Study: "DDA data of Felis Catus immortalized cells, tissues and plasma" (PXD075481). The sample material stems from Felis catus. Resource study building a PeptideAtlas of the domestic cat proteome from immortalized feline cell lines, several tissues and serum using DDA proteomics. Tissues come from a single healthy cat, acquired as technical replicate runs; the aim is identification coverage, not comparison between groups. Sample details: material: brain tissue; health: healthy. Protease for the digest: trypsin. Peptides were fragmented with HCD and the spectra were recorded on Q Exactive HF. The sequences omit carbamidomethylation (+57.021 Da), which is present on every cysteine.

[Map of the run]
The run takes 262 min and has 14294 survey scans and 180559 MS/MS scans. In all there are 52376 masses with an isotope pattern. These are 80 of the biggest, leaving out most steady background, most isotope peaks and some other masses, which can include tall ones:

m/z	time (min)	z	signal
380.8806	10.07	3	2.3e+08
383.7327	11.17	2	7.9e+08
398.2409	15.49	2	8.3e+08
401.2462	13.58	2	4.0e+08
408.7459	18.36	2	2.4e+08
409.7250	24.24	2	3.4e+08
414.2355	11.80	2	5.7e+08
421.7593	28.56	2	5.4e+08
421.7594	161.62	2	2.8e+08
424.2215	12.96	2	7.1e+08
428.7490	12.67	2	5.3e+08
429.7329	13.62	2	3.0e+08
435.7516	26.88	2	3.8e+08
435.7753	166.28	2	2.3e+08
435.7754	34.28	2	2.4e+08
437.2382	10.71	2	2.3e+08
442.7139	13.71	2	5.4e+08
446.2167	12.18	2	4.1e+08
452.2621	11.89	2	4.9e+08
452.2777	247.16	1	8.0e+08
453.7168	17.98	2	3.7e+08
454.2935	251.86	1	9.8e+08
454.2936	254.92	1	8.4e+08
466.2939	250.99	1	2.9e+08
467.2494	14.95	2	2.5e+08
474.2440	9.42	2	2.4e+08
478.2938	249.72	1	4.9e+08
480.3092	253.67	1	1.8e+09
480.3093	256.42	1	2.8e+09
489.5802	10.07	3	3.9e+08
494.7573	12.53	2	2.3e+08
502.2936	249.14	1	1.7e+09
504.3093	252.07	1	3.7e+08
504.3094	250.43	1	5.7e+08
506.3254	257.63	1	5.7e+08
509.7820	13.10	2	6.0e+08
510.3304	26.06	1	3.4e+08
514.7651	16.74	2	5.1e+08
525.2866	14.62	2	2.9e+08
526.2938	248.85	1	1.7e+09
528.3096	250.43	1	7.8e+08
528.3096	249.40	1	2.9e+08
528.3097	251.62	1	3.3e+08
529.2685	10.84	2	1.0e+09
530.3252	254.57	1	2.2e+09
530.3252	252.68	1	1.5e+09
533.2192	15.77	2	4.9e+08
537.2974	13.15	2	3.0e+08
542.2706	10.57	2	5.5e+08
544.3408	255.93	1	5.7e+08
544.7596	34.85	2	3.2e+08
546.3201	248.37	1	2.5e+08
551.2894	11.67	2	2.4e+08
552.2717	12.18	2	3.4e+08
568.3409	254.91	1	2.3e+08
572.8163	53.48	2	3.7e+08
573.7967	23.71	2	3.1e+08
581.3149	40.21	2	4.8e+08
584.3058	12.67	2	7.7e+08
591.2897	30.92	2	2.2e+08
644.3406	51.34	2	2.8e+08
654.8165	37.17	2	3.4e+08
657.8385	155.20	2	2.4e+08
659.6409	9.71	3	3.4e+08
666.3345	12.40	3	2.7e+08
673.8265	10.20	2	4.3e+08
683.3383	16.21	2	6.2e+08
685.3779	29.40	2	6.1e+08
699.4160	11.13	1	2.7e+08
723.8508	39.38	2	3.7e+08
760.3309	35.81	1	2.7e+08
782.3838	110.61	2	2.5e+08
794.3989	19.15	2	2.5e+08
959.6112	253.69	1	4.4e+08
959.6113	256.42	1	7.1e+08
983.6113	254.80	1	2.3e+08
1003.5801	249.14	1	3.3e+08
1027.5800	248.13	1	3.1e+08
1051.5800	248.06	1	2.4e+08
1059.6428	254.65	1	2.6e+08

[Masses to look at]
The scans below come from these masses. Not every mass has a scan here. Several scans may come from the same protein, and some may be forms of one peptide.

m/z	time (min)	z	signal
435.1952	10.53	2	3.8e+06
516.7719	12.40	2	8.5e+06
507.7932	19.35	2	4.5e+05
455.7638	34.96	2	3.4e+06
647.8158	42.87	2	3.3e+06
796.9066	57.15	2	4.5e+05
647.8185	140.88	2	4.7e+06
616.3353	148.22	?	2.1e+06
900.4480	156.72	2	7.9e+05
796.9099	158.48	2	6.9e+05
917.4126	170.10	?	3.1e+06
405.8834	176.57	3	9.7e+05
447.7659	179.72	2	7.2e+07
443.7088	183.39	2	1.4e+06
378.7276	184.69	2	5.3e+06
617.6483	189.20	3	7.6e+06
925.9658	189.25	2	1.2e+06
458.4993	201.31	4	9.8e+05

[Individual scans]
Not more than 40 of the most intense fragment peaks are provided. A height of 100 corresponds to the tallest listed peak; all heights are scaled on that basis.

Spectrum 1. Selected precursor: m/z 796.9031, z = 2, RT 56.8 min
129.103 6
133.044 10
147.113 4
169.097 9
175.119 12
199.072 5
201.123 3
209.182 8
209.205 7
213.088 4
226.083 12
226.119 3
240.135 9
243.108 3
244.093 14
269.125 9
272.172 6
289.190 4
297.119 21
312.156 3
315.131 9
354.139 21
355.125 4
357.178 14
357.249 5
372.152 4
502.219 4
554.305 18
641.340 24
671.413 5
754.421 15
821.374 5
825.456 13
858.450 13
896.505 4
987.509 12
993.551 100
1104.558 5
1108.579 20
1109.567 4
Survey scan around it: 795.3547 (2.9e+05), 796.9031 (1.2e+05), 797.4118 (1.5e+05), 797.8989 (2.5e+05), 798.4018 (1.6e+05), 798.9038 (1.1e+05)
Marked peaks:
y1 +R 175.119
y2 +P 272.172
y5 +PAN 554.305
y6 +S 641.340
y7 +L 754.421
y8 +A 825.456
y9 +A 896.505
y10 +P 993.551
y11 +D 1108.579
b2 +EN 244.093
b3 +A 315.131
b4 +G 372.152
b2-H2O 226.083
b3-H2O 297.119
b4-H2O 354.139
b4-NH3 355.125
b9-H2O 821.374
PA internal 169.097
LS internal 201.123
DP internal 213.088
PAA internal 240.135
NAG internal 243.108
AGLD internal 357.178
Putative peptide: ENAGLDPAALSPANPR
Est. probability: 0.99
Also possible: none
Source protein: DDHD domain-containing protein (PITPNM3, A0ABI8AE40)

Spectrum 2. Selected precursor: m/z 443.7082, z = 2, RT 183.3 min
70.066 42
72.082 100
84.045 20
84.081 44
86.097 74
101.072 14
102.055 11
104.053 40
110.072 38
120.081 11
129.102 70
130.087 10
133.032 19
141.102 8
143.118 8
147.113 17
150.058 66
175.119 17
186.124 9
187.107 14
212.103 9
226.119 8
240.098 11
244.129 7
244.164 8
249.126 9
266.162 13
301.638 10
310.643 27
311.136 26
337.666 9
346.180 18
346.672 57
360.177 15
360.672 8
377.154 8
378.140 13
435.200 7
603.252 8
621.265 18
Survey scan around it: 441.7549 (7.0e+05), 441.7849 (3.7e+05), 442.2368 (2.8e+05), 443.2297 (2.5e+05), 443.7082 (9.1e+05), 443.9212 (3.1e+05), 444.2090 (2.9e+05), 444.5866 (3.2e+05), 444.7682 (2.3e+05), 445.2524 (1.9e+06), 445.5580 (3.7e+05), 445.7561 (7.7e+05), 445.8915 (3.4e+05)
Marked peaks:
y1 +M 150.058
y2 +V 249.126
b2-H2O 240.098
b3-H2O 377.154
b3-NH3 378.140
b5-NH3 621.265
b5-H2O++ 310.643
b5-NH3++ 311.136
b6-H2O++ 360.177
b6-NH3++ 360.672
a1 101.072
precursor-NH3++ 435.200
KD internal 244.129
HK internal 266.162
imm V 72.082
imm E-H2O 84.045
imm K-NH3 84.081
imm E 102.055
imm M 104.053
imm H 110.072
Putative peptide: QEHKDVM
Est. probability: 0.90
Also possible: none
Source protein: Glial fibrillary acidic protein (GFAP, A0ABI7WV05)

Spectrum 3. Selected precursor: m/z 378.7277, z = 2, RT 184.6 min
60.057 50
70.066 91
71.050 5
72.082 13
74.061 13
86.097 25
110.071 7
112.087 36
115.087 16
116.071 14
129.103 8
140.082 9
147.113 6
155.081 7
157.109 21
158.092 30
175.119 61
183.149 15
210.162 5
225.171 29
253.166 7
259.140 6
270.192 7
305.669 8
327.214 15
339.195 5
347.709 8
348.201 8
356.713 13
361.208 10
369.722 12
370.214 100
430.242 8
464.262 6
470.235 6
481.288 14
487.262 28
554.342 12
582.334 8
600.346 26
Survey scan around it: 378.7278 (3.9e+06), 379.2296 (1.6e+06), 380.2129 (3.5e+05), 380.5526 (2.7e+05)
Marked peaks:
y1 +R 175.119
y4 +PGT 430.242
y5 +G 487.262
y6 +L 600.346
b2 +RL 270.192
b3 +G 327.214
b5 +PG 481.288
b6 +T 582.334
y1-H2O 157.109
y1-NH3 158.092
y2-NH3 259.140
y5-NH3 470.235
b2-NH3 253.166
b5-NH3 464.262
a6 554.342
precursor-H2O++ 369.722
precursor-NH3++ 370.214
GP internal 155.081
imm P 70.066
imm T 74.061
imm L/I 86.097
imm R-NH3 112.087
Putative peptide: RLGPGTR
Est. probability: 0.99
Also possible: none
Source protein: Glial fibrillary acidic protein (GFAP, A0ABI7WV05)

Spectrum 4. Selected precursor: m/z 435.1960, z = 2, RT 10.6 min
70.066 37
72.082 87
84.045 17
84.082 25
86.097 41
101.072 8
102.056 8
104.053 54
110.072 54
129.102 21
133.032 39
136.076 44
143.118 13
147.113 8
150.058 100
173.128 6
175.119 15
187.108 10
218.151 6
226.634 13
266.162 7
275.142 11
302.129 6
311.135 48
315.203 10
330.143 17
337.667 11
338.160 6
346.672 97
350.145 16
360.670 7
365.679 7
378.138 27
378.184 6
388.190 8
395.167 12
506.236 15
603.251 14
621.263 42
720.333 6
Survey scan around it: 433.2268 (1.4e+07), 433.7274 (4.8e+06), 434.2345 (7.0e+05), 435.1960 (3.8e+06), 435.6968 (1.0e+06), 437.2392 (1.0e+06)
Marked peaks:
y1 +M 150.058
b3 +(pyro)-QEH 378.138
b4 +K 506.236
b5 +D 621.263
b5++ 311.135
b6 +V 720.333
b6++ 360.670
b5-H2O 603.251
b5-H2O++ 302.129
a1 84.045
a3 350.145
HK internal 266.162
imm V 72.082
imm K-NH3 84.082
imm Q 101.072
imm E 102.056
imm M 104.053
imm H 110.072
Putative peptide: (pyro)-QEHKDVM
Est. probability: 0.98
Also possible: none
Source protein: Glial fibrillary acidic protein (GFAP, A0ABI7WV05)

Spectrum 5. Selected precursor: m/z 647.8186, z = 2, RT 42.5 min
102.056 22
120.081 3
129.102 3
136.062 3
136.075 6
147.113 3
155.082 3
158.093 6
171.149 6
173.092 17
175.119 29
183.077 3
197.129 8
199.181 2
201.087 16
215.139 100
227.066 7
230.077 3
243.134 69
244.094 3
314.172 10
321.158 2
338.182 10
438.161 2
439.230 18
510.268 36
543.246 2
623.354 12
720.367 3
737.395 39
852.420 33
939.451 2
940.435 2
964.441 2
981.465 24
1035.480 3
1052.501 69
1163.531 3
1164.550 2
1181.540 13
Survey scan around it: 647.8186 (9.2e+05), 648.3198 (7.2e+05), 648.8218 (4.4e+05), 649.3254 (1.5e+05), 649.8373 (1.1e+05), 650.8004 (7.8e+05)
Marked peaks:
y1 +R 175.119
y2 +Y 338.182
y3 +T 439.230
y4 +A 510.268
y5 +L 623.354
y6 +N 737.395
y7 +N(deam) 852.420
y8 +E 981.465
y9 +A 1052.501
y10 +E 1181.540
b2 +LE 243.134
b3 +A 314.172
y1-NH3 158.093
y2-NH3 321.158
y6-NH3 720.367
y8-NH3 964.441
y9-NH3 1035.480
y10-H2O 1163.531
b9-H2O 939.451
b9-NH3 940.435
a2 215.139
AT-H2O internal 155.082
AT internal 173.092
EA-H2O internal 183.077
EA internal 201.087
N(deam)N internal 230.077
imm E 102.056
imm Y 136.075
Putative peptide: LEAEN(deam)NLATYR
Est. probability: 0.99
Also possible: none
Source protein: Glial fibrillary acidic protein (GFAP, A0ABI7WV05)

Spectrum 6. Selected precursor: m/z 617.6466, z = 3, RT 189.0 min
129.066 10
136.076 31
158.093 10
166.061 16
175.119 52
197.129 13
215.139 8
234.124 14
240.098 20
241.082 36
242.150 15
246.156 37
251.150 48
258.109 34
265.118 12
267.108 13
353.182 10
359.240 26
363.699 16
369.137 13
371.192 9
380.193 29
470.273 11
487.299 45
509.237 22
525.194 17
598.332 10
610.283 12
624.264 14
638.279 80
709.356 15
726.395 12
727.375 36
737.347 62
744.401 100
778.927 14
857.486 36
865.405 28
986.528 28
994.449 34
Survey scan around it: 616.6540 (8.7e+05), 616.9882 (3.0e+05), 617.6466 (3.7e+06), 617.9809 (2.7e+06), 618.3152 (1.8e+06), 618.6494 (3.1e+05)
Marked peaks:
y1 +R 175.119
y2 +A 246.156
y3 +L 359.240
y4 +Q 487.299
y6 +QE 744.401
y7 +L 857.486
y8 +E 986.528
b2 +IH 251.150
b3 +E 380.193
b4 +E 509.237
b5 +E 638.279
b6 +V 737.347
b7 +Q 865.405
b8 +E 994.449
y1-NH3 158.093
y4-NH3 470.273
y5-H2O 598.332
y6-H2O 726.395
y6-NH3 727.375
y6-H2O++ 363.699
a5 610.283
a6 709.356
QE-H2O internal 240.098
LQ internal 242.150
QE internal 258.109
HE internal 267.108
QEL-H2O internal 353.182
QEL internal 371.192
HEEE internal 525.194
Putative peptide: IHEEEVQELQEQLAR
Est. probability: 0.99
Also possible: none
Source protein: Glial fibrillary acidic protein (GFAP, A0ABI7WV05)

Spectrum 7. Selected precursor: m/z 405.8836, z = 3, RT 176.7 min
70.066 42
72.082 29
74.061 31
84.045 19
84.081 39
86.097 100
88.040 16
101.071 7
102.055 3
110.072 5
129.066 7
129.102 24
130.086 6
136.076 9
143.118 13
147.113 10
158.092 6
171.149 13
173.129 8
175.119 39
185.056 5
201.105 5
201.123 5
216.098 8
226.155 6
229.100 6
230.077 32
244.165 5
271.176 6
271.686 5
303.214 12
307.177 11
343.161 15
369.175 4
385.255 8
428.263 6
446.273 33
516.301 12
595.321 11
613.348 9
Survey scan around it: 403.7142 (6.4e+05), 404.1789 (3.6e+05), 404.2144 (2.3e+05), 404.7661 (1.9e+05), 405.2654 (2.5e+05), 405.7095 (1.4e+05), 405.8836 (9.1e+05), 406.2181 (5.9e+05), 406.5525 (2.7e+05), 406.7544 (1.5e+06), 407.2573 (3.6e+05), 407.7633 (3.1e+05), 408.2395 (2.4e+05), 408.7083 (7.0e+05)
Marked peaks:
y1 +R 175.119
y4 +GTL 446.273
b2 +DN 230.077
b3 +L 343.161
y1-NH3 158.092
y2-NH3 271.176
y4-H2O 428.263
a1 88.040
imm T 74.061
imm Q-NH3 84.045
imm L/I 86.097
imm Q 101.071
Putative peptide: DNLAQDLGTLR
Est. probability: 0.90
Also possible: none
Source protein: Glial fibrillary acidic protein (GFAP, A0ABI7WV05)

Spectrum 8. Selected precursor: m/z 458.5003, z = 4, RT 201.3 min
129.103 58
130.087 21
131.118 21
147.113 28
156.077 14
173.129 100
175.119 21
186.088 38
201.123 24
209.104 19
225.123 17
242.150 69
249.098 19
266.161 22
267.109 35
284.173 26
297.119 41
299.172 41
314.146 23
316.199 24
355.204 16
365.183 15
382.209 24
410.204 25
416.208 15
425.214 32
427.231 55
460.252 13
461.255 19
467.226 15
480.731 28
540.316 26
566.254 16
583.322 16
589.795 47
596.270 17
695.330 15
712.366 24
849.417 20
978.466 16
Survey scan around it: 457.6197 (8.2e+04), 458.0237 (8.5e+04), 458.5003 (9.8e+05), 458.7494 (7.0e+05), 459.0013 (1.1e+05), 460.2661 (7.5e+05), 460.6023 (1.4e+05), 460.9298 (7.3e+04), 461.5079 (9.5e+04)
Marked peaks:
y1 +K 147.113
y2 +H 284.173
y5 +VEA 583.322
y6 +E 712.366
y7 +H 849.417
y7++ 425.214
y8 +E 978.466
y10++ +SI 589.795
b2 +LQ 242.150
b3 +G 299.172
b4 +Q 427.231
b5 +L 540.316
y1-H2O 129.103
y1-NH3 130.087
y2-H2O 266.161
y4-NH3 467.226
y7-H2O++ 416.208
y8-H2O++ 480.731
b2-NH3 225.123
b4-NH3 410.204
LS-CO internal 173.129
QG internal 186.088
LS internal 201.123
AH internal 209.104
EH-H2O internal 249.098
EH internal 267.109
QGQ internal 314.146
Putative peptide: LQGQLLSIEHEVEAHK
Est. probability: 0.99
Also possible: none
Source protein: dynamin GTPase (DNM3, A0ABI7WCV6)

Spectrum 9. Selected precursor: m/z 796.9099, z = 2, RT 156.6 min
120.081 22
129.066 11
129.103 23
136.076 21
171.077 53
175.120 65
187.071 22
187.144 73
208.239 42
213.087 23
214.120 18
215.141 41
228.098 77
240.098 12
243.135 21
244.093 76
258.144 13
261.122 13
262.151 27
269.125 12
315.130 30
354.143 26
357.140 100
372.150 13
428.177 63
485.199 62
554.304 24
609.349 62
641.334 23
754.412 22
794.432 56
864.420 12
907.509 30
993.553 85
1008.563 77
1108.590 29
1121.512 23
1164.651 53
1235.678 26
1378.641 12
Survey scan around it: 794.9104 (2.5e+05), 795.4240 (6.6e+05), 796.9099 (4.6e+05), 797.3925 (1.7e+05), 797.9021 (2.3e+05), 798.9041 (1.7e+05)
Same precursor as scan 1, but 100 min later. Shared peaks include scan 1's b3, b4, y1, y5, y6, y7, y10 and y11.
Marked peaks:
y1 +R 175.120
y5 554.304
y6 +S 641.334
y7 +L 754.412
y10 +PAA 993.553
y11 +D 1108.590
b2 +EN 244.093
b3 +A 315.130
b4 +G 372.150
b4-H2O 354.143
Putative peptide: ENAGLDPAALSPANPR
Est. probability: 0.99
Also possible: none
Source protein: DDHD domain-containing protein (PITPNM3, A0ABI8AE40)

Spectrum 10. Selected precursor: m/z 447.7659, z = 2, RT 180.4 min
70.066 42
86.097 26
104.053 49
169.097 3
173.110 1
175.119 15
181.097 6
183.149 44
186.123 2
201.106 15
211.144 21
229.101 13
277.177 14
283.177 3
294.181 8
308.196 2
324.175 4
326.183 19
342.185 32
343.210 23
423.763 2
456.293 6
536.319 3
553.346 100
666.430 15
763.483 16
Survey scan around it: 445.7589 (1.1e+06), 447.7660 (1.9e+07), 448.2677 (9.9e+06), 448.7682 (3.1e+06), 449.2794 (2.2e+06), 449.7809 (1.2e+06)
Marked peaks:
y1 +R 175.119
y3 +PA 343.210
y4 +L 456.293
y5 +P 553.346
y5++ 277.177
y6 +L 666.430
y7 +P 763.483
b2 +MP 229.101
b3 +L 342.185
y3-NH3 326.183
y5-NH3 536.319
b3-H2O 324.175
a2 201.106
PA internal 169.097
PL-CO internal 183.149
PL internal 211.144
PLP internal 308.196
imm P 70.066
imm L/I 86.097
imm M 104.053
Putative peptide: MPLPLPAR
Est. probability: 0.99
Also possible: none
Source protein: Glial fibrillary acidic protein (GFAP, A0ABI7WV05)

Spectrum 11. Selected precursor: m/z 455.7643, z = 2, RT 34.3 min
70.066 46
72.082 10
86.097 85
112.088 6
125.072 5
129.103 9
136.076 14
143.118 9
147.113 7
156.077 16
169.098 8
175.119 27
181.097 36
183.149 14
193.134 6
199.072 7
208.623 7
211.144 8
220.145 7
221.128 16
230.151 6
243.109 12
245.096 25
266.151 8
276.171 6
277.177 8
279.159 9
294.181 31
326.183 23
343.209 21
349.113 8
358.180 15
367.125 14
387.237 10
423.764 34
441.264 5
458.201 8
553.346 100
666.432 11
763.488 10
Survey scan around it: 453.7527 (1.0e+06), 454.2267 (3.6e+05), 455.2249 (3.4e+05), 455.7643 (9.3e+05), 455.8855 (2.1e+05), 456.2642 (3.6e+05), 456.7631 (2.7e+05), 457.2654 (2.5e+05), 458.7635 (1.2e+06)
Relative to scan 10, this peptide measures about 16.00 Da heavier. Recurring here: scan 10's y1, y3, y5, y5++, y6 and y7. Shifted by that mass: that scan's b2 to 245.096, b3 to 358.180.
Marked peaks:
y1 +R 175.119
y3 +PA 343.209
y5 +PL 553.346
y5++ 277.177
y6 +L 666.432
y7 +P 763.488
b2 +M(ox)P 245.096
b3 +L 358.180
y3-NH3 326.183
b2-CH4SO 181.097
b3-CH4SO 294.181
precursor-CH4SO++ 423.764
PA internal 169.098
PL-CO internal 183.149
PL internal 211.144
imm P 70.066
imm L/I 86.097
imm R-NH3 112.088
Putative peptide: M(ox)PLPLPAR
Est. probability: 0.99
Also possible: none
Source protein: Glial fibrillary acidic protein (GFAP, A0ABI7WV05)

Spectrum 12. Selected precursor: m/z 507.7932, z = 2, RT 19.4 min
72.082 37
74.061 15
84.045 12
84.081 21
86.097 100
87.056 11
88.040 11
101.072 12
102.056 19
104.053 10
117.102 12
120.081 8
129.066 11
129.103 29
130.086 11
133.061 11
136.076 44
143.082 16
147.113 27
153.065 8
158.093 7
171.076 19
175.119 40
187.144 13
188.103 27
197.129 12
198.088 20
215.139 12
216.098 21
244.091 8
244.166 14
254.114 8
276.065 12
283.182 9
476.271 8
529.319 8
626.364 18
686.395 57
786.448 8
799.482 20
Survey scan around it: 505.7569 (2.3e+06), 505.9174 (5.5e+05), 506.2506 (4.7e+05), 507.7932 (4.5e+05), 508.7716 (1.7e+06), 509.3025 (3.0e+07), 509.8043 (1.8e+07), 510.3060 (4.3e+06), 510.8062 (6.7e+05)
Marked peaks:
y1 +R 175.119
y6 686.395
y7 +I 799.482
b2 +NT 216.098
y1-NH3 158.093
b2-H2O 198.088
a1 87.056
a2 188.103
TI-CO internal 187.144
TI-H2O internal 197.129
TI internal 215.139
imm V 72.082
imm T 74.061
imm Q-NH3 84.045
imm L/I 86.097
imm Q 101.072
Putative peptide: NTIGNQVIR
Est. probability: 0.90
Also possible: none
Source protein: dynamin GTPase (DNM3, A0ABI7WCV6)

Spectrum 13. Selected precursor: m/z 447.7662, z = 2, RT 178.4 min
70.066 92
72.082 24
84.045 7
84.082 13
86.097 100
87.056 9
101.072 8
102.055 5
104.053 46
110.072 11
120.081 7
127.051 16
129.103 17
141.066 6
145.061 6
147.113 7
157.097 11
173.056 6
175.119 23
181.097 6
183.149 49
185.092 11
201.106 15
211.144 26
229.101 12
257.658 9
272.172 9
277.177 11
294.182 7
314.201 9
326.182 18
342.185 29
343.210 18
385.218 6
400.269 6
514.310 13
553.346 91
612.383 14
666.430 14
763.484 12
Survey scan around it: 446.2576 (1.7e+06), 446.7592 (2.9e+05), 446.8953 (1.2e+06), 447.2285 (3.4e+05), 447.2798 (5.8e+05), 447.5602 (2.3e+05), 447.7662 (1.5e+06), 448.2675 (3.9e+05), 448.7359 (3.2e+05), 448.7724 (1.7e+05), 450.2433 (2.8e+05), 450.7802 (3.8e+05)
Same precursor as scan 10, but 2 min earlier. Shared peaks include that scan's b2, b3, y1, y3, y5, y5++, y6 and y7.
Marked peaks:
y1 +R 175.119
y3 +PA 343.210
y5 +PL 553.346
y5++ 277.177
y6 +L 666.430
y7 +P 763.484
b2 +MP 229.101
b3 +L 342.185
y3-NH3 326.182
a2 201.106
PL-CO internal 183.149
PL internal 211.144
imm P 70.066
imm L/I 86.097
imm M 104.053
Putative peptide: MPLPLPAR
Est. probability: 0.99
Also possible: none
Source protein: Glial fibrillary acidic protein (GFAP, A0ABI7WV05)

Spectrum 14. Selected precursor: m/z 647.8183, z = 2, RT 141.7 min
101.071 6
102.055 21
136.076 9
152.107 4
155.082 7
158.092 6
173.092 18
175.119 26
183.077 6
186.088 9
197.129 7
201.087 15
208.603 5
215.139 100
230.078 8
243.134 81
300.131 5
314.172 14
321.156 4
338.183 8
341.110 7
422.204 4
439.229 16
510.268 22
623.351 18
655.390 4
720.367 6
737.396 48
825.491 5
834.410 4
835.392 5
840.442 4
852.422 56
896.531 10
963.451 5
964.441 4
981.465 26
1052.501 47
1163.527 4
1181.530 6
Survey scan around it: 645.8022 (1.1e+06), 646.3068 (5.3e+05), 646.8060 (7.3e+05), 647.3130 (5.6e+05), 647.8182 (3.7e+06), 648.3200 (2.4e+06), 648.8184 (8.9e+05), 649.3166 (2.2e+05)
Same precursor as scan 5, but 99 min later. Shared peaks include scan 5's y2, y3, y4, y5, y6, y7, y8 and y9.
Marked peaks:
y1 +R 175.119
y2 +Y 338.183
y3 +T 439.229
y4 +A 510.268
y5 +L 623.351
y6 +N 737.396
y7 +N(deam) 852.422
y8 +E 981.465
y9 +A 1052.501
b2 +LE 243.134
b3 +A 314.172
y1-NH3 158.092
y2-NH3 321.156
y3-NH3 422.204
y6-NH3 720.367
y7-H2O 834.410
y7-NH3 835.392
y8-H2O 963.451
y8-NH3 964.441
y10-H2O 1163.527
a2 215.139
AT-H2O internal 155.082
AT internal 173.092
EA-H2O internal 183.077
EA internal 201.087
N(deam)N internal 230.078
imm E 102.055
imm Y 136.076
Putative peptide: LEAEN(deam)NLATYR
Est. probability: 0.98
Also possible: none
Source protein: Glial fibrillary acidic protein (GFAP, A0ABI7WV05)

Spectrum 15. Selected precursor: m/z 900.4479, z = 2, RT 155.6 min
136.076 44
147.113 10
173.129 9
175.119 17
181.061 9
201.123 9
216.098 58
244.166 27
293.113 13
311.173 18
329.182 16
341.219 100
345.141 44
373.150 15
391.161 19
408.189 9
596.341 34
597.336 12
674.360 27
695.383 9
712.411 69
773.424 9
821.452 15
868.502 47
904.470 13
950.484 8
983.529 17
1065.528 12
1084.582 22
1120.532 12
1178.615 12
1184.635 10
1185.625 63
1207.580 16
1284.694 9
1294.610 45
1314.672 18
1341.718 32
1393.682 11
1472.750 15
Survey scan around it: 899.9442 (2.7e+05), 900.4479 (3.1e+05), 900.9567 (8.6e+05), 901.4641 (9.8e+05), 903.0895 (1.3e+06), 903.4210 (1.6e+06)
Marked peaks:
y1 +R 175.119
y8 674.360
y9 +V 773.424
y10 +M 904.470
y12 +SE 1120.532
y13 +S 1207.580
y14 +S 1294.610
y15 +V 1393.682
ASG internal 216.098
imm Y 136.076
Putative peptide: RSYVSSSEMVGGGLASGR
Est. probability: 0.90
Also possible: SQEYLLDEGPAPGTPPK via the M+1 peak (0.05)
Source protein: Glial fibrillary acidic protein (GFAP, A0ABI7WV05)
Likely co-fragmented peptide: LSQMGVTTDGVPAQQLR (2+, m/z 900.95): b2 201.123, b3 329.182, y6 712.411, y8 868.502, y9 983.529, y10 1084.582, y11 1185.625, y12 1284.694, y13 1341.718, y14 1472.750

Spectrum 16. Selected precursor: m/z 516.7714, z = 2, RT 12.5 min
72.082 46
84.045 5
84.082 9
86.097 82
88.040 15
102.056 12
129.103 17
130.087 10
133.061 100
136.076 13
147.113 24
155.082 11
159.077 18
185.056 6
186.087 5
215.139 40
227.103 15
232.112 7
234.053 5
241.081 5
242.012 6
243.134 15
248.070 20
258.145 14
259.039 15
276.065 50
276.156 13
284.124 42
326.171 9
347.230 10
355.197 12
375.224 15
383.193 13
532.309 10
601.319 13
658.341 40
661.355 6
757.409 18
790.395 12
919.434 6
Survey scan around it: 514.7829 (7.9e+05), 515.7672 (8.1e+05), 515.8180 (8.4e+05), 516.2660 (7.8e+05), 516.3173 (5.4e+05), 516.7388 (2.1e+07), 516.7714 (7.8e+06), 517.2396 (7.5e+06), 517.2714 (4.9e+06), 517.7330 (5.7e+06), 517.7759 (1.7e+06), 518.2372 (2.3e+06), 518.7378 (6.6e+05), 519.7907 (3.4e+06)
Marked peaks:
y1 +K 147.113
y3 +SL 347.230
y5 +GQ 532.309
y6 +E 661.355
y7 +E 790.395
y8 +E 919.434
b2 +LE 243.134
y1-H2O 129.103
y1-NH3 130.087
y5-NH3++ 258.145
a2 215.139
imm E-H2O 84.045
imm K-NH3 84.082
imm L/I 86.097
imm E 102.056
Putative peptide: LEEEGQSLK
Est. probability: 0.99
Also possible: none
Source protein: Glial fibrillary acidic protein (GFAP, A0ABI7WV05)
Likely co-fragmented peptide: DCVGPEVEK (2+, m/z 516.73): b2 276.065, y2 276.156, y3 375.224, y5 601.319, y6 658.341, y7 757.409

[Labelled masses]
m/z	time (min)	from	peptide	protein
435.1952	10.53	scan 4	(pyro)-QEHKDVM	GFAP
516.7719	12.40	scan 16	LEEEGQSLK	GFAP
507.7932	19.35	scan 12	NTIGNQVIR	DNM3
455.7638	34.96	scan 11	M(ox)PLPLPAR	GFAP
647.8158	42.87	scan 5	LEAEN(deam)NLATYR	GFAP
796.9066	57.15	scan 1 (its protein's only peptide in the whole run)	ENAGLDPAALSPANPR	PITPNM3 (rests on one peptide)
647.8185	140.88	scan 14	LEAEN(deam)NLATYR	GFAP
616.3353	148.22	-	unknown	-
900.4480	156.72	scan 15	RSYVSSSEMVGGGLASGR	GFAP
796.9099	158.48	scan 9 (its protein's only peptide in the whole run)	ENAGLDPAALSPANPR	PITPNM3 (rests on one peptide)
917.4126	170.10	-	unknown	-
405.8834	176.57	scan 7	DNLAQDLGTLR	GFAP
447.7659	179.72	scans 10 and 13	MPLPLPAR	GFAP
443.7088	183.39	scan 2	QEHKDVM	GFAP
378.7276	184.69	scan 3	RLGPGTR	GFAP
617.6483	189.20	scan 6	IHEEEVQELQEQLAR	GFAP
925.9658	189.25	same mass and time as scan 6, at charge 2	IHEEEVQELQEQLAR	GFAP
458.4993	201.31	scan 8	LQGQLLSIEHEVEAHK	DNM3

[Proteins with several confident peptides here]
- Scans 2, 3, 4, 5, 6, 7, 10, 11, 13, 14, 15 and 16: 8 peptides of Glial fibrillary acidic protein (GFAP, A0ABI7WV05). These scans cover residues 12-36, 42-49, 142-152, 163-173, 203-217, 331-339 and 466-472 of its 472 residues.
- Scans 8 and 12: 2 peptides of dynamin GTPase (DNM3, A0ABI7WCV6). These scans cover residues 300-315 and 510-518 of its 870 residues.